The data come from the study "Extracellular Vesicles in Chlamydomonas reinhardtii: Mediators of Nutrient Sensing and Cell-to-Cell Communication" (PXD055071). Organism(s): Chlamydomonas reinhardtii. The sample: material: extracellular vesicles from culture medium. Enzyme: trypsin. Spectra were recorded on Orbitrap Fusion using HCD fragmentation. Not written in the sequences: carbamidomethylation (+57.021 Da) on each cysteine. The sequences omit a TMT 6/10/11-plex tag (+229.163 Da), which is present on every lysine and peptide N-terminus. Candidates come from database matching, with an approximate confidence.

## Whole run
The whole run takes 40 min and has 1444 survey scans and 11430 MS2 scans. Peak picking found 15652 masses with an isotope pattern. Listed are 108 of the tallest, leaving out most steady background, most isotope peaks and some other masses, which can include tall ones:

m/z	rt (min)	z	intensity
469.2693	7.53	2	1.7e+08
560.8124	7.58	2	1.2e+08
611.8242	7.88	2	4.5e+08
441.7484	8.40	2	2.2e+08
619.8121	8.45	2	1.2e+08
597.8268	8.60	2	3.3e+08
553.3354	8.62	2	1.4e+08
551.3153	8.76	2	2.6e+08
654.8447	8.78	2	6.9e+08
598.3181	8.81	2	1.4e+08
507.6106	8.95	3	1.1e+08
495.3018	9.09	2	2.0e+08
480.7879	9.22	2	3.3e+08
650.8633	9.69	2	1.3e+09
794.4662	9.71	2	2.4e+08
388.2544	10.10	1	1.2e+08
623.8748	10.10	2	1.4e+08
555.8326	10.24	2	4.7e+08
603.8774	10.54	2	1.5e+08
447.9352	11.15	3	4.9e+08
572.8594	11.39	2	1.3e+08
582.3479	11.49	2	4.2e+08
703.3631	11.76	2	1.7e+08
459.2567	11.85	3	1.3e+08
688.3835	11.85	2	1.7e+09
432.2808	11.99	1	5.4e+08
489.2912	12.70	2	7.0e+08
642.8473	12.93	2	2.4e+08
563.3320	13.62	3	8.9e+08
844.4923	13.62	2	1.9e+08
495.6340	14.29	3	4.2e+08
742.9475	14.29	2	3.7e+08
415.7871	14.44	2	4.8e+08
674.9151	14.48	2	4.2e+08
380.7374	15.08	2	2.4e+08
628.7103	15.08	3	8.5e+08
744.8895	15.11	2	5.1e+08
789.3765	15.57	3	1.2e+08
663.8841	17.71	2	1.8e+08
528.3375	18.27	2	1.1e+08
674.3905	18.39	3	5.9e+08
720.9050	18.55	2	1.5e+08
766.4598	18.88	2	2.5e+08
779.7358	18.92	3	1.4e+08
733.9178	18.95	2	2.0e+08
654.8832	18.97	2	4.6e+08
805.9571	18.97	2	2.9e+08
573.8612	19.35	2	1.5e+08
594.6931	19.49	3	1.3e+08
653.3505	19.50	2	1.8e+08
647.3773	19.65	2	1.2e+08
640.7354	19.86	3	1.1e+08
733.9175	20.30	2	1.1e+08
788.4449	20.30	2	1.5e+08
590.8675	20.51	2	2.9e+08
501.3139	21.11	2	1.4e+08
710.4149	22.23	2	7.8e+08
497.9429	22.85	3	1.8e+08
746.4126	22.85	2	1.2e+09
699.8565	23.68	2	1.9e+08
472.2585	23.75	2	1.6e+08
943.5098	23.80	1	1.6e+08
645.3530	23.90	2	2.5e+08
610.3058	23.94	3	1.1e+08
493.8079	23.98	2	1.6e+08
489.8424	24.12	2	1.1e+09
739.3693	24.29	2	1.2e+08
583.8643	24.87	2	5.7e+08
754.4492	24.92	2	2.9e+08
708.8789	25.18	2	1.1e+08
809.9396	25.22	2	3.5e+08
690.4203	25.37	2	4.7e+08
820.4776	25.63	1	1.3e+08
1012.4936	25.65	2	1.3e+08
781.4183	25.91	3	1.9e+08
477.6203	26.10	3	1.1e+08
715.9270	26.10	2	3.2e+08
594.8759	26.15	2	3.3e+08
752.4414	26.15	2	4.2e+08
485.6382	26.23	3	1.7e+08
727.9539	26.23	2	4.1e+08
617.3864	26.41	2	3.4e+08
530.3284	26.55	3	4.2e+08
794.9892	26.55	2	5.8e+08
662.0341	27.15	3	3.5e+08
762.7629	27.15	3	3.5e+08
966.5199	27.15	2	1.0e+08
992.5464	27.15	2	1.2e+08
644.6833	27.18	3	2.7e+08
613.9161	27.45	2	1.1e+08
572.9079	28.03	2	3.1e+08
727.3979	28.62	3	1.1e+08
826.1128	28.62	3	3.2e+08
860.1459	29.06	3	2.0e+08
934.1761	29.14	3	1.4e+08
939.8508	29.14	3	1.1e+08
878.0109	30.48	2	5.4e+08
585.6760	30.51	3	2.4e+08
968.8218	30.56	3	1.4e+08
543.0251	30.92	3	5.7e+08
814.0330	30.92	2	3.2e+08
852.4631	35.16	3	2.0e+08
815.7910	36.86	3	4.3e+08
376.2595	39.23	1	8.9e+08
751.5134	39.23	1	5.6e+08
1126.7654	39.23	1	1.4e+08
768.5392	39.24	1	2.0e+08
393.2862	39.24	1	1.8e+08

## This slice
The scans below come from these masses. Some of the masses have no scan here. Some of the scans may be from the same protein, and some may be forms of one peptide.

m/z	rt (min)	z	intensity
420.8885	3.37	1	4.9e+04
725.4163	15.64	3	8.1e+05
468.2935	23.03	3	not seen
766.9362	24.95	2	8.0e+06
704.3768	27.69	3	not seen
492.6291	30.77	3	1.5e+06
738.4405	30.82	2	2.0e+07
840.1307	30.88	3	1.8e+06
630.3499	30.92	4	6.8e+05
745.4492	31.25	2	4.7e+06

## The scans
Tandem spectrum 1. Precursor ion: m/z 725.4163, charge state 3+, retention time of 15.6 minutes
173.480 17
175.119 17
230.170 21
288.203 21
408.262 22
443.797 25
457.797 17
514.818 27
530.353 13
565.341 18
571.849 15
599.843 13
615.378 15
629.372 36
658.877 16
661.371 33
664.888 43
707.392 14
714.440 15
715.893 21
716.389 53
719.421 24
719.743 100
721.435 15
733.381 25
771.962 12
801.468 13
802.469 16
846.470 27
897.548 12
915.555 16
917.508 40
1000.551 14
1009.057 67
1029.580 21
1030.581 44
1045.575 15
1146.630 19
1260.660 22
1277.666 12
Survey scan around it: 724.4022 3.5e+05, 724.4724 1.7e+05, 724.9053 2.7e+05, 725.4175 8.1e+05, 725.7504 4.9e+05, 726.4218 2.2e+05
Annotation: 175.119 [y1+], 230.170 [intact tag], 288.203 [y2+], 408.262 [b3++], 457.797 [b4++], 514.818 [b5++], 565.341 [b6++], 629.372 [b7++], 664.888 [b8++], 719.421 [parent-H2O+++], 719.743 [parent-NH3+++], 721.435 [b9++], 733.381 [y6+], 771.962 [b10++], 846.470 [y7+], 917.508 [y8+], 1045.575 [y9+], 1260.660 [y11+]
Best hit: KNNVNTQALTQSEIR, 99%

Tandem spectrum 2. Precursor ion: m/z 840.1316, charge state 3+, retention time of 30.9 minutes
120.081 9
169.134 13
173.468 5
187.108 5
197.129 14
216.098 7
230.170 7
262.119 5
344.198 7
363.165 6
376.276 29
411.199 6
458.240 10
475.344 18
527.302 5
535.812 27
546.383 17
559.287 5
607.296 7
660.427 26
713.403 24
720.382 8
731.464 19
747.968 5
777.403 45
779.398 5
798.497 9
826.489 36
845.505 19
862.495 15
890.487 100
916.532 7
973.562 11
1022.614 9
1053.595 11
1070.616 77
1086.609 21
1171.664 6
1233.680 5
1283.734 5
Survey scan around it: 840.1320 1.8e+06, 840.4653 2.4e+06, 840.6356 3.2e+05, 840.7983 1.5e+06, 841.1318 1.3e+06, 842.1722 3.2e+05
Annotation: 120.081 [F immonium], 169.134 [PV-CO internal], 197.129 [PV internal], 216.098 [NT internal], 230.170 [intact tag], 262.119 [FN internal], 344.198 [PVF internal], 363.165 [FNT internal], 376.276 [y1+], 411.199 [PGANA internal], 458.240 [PVFN internal], 475.344 [y2+], 527.302 [y9-NH3++], 535.812 [y9++], 546.383 [y3+], 559.287 [PVFNT internal], 607.296 [b3+], 660.427 [y4+], 713.403 [b5-CH4SO+], 720.382 [b4+], 731.464 [y5+], 777.403 [b5+], 826.489 [b6-CH4SO+], 845.505 [y6+], 862.495 [y15-H2O++], 890.487 [b6+], 973.562 [y8+], 1022.614 [b8-CH4SO+], 1053.595 [y9-NH3+], 1070.616 [y9+], 1086.609 [b8+], 1171.664 [y10+], 1233.680 [b9+]
Best hit: M(+15.99)TELGIPVFNTPGANANAVK, 99%

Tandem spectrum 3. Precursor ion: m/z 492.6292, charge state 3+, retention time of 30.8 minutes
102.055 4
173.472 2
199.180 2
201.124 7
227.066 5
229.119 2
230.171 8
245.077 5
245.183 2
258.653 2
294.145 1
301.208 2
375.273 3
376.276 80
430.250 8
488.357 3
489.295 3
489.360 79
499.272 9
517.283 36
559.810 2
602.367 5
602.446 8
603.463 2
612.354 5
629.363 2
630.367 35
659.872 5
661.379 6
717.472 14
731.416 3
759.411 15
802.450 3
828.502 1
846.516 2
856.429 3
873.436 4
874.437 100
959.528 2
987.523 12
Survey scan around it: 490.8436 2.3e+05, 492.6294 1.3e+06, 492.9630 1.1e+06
Annotation: 102.055 [E immonium], 201.124 [SL internal], 227.066 [ED-H2O internal], 229.119 [DL internal], 230.171 [intact tag], 245.077 [ED internal], 245.183 [y2++], 301.208 [b1+], 376.276 [y1+], 430.250 [b2+], 489.360 [y2+], 499.272 [b3-H2O+], 517.283 [b3+], 602.446 [y3+], 612.354 [b4-H2O+], 630.367 [b4+], 717.472 [y4+], 731.416 [a5+], 759.411 [b5+], 828.502 [y5-H2O+], 846.516 [y5+], 856.429 [b6-H2O+], 874.437 [b6+], 959.528 [a7+], 987.523 [b7+]
Best hit: AESLEDLLK, 99%

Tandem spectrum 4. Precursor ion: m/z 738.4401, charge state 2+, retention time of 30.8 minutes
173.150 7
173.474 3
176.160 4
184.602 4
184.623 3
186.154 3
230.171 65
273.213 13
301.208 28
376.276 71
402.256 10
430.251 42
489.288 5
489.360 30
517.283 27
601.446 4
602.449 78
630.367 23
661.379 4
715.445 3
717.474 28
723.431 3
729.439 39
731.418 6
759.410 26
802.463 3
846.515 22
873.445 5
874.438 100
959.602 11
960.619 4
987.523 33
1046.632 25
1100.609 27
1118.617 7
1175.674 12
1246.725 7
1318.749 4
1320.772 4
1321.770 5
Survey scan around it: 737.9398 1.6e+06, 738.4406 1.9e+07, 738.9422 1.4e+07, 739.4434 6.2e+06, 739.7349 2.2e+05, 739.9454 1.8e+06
Same neutral mass as scan 3, in a different charge state and at about the same time. Recurring here: scan 3's b5+, b6+, b7+, y1+, y2+, y3+, y4+ and y5+.
Annotation: 230.171 [intact tag], 273.213 [a1+], 301.208 [b1+], 376.276 [y1+], 402.256 [a2+], 430.251 [b2+], 489.288 [a3+], 489.360 [y2+], 517.283 [b3+], 602.449 [y3+], 630.367 [b4+], 717.474 [y4+], 729.439 [parent-H2O++], 731.418 [a5+], 759.410 [b5+], 846.515 [y5+], 874.438 [b6+], 959.602 [y6+], 987.523 [b7+], 1046.632 [y7+], 1100.609 [b8+], 1175.674 [y8+]
Best hit: AESLEDLLK, 99%

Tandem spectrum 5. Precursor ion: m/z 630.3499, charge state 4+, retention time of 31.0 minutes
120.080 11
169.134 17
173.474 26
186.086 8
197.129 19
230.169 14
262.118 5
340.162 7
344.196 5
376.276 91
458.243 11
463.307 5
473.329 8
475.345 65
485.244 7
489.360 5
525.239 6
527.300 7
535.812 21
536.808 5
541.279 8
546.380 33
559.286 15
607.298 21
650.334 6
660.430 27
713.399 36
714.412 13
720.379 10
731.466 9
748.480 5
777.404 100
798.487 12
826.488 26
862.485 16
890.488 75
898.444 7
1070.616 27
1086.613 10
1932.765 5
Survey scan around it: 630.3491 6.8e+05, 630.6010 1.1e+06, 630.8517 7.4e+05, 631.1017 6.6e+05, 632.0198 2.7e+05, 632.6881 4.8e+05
Same neutral mass as scan 2, at another charge and at about the same time. The peaks in common include that scan's b8+, y1+, y2+, y3+, y4+, y5+, y9+ and y9++.
Annotation: 120.080 [F immonium], 169.134 [PV-CO internal], 186.086 [AN internal], 197.129 [PV internal], 230.169 [intact tag], 262.118 [FN internal], 340.162 [PGAN internal], 344.196 [PVF internal], 376.276 [y1+], 458.243 [PVFN internal], 475.345 [y2+], 527.300 [y9-NH3++], 535.812 [y9++], 546.380 [y3+], 559.286 [PVFNT internal], 607.298 [b3+], 660.430 [y4+], 720.379 [b4+], 731.466 [y5+], 777.404 [b5+], 826.488 [b6-CH4SO+], 862.485 [y15-H2O++], 890.488 [b6+], 1070.616 [y9+], 1086.613 [b8+]
Best hit: M(+15.99)TELGIPVFNTPGANANAVK, 99%

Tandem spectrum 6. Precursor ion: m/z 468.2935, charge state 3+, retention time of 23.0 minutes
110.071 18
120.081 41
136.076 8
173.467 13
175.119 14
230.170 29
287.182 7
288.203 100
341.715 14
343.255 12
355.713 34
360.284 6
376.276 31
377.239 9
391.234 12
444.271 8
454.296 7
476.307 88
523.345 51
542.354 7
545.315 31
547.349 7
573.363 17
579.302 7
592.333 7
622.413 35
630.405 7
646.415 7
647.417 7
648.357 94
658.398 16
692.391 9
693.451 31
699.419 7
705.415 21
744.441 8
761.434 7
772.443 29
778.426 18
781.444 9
Annotation: 110.071 [H immonium], 120.081 [F immonium], 230.170 [intact tag], 355.713 [b4++], 376.276 [y1+], 377.239 [b1+], 391.234 [b5++], 476.307 [b2+], 523.345 [y2+], 573.363 [b3+], 622.413 [y3+], 693.451 [y4+]
Best hit: FVPHAVFK, 99%

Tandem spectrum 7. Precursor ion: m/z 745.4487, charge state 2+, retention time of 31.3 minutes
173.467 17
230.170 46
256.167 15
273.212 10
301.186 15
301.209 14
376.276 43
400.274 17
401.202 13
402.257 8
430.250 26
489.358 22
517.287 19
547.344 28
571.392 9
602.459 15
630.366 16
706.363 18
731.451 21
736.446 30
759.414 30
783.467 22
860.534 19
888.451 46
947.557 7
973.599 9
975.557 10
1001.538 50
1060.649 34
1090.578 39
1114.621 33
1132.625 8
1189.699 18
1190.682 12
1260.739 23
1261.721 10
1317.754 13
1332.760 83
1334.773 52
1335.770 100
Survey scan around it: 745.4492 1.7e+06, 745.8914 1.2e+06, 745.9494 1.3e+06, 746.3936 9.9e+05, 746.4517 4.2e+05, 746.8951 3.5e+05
Annotation: 230.170 [intact tag], 273.212 [a1+], 301.209 [b1+], 376.276 [y1+], 402.257 [a2+], 430.250 [b2+], 489.358 [y2+], 517.287 [b3+], 630.366 [b4+], 736.446 [parent-H2O++], 759.414 [b5+], 860.534 [y5+], 888.451 [b6+], 973.599 [y6+], 1001.538 [b7+], 1060.649 [y7+], 1114.621 [b8+], 1189.699 [y8+]
Best hit: AESLEELLK, 99%

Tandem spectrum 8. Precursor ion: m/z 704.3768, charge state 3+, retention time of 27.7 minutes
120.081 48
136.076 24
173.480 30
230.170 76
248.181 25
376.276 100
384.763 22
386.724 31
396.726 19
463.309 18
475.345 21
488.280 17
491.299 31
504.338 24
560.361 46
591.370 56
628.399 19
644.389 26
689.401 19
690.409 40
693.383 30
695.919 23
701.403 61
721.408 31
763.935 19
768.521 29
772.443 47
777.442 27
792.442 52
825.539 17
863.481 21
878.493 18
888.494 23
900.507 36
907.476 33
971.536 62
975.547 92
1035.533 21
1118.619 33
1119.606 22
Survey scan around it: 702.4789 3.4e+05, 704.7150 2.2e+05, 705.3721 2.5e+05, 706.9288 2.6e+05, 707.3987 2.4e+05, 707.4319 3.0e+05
Annotation: no assignments
Best hit: unidentified

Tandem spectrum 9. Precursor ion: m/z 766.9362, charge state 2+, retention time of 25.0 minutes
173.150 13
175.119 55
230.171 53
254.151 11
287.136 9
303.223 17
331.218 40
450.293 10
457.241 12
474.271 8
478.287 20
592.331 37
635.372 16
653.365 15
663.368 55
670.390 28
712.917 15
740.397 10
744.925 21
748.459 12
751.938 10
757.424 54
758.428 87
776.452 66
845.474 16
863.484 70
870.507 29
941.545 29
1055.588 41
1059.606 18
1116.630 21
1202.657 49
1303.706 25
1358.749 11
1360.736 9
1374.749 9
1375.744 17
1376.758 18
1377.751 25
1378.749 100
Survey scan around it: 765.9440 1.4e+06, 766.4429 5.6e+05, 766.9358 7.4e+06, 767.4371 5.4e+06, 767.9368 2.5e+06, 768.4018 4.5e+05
Annotation: 175.119 [y1+], 230.171 [intact tag], 254.151 [PVG internal], 287.136 [y2-NH3+], 303.223 [a1+], 331.218 [b1+], 450.293 [a2+], 457.241 [y4-NH3+], 474.271 [y4+], 478.287 [b2+], 592.331 [b3+], 635.372 [a4+], 653.365 [y6-NH3+], 663.368 [b4+], 670.390 [y6+], 740.397 [y7-NH3+], 748.459 [a5+], 757.424 [y7+], 758.428 [parent-NH3++], 776.452 [b5+], 845.474 [b6-H2O+], 863.484 [b6+], 870.507 [y8+], 941.545 [y9+], 1055.588 [y10+], 1059.606 [b8+], 1116.630 [b9+], 1202.657 [y11+], 1358.749 [b11+]
Best hit: TFNAISPVGLER, 99%

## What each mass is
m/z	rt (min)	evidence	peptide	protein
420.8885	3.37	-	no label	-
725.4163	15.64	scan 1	KNNVNTQALTQSEIR	MPN domain-containing protein (A0A2K3E5Q8)
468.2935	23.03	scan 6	FVPHAVFK	MPN domain-containing protein (A0A2K3E5Q8)
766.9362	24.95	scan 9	TFNAISPVGLER	Phosphoglycerate dehydrogenase (A0A2K3DKU5)
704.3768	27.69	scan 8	no label	-
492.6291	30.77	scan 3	AESLEDLLK	a variant or close relative of Phosphoglycerate dehydrogenase (A0A2K3DKU5)
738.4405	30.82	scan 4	AESLEDLLK	a variant or close relative of Phosphoglycerate dehydrogenase (A0A2K3DKU5)
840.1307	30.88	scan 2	M(+15.99)TELGIPVFNTPGANANAVK	Phosphoglycerate dehydrogenase (A0A2K3DKU5)
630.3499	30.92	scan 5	M(+15.99)TELGIPVFNTPGANANAVK	Phosphoglycerate dehydrogenase (A0A2K3DKU5)
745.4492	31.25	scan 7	AESLEELLK	Phosphoglycerate dehydrogenase (A0A2K3DKU5)

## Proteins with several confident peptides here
- Scans 1 and 6: 2 peptides of MPN domain-containing protein (CHLRE_01g016050v5, A0A2K3E5Q8). These scans cover residues 153-160 and 2058-2072 of its 2398 residues.
- Scans 2, 3, 4, 5, 7 and 9: 4 peptides of Phosphoglycerate dehydrogenase (CHLRE_07g344550v5, A0A2K3DKU5) or of its close relatives.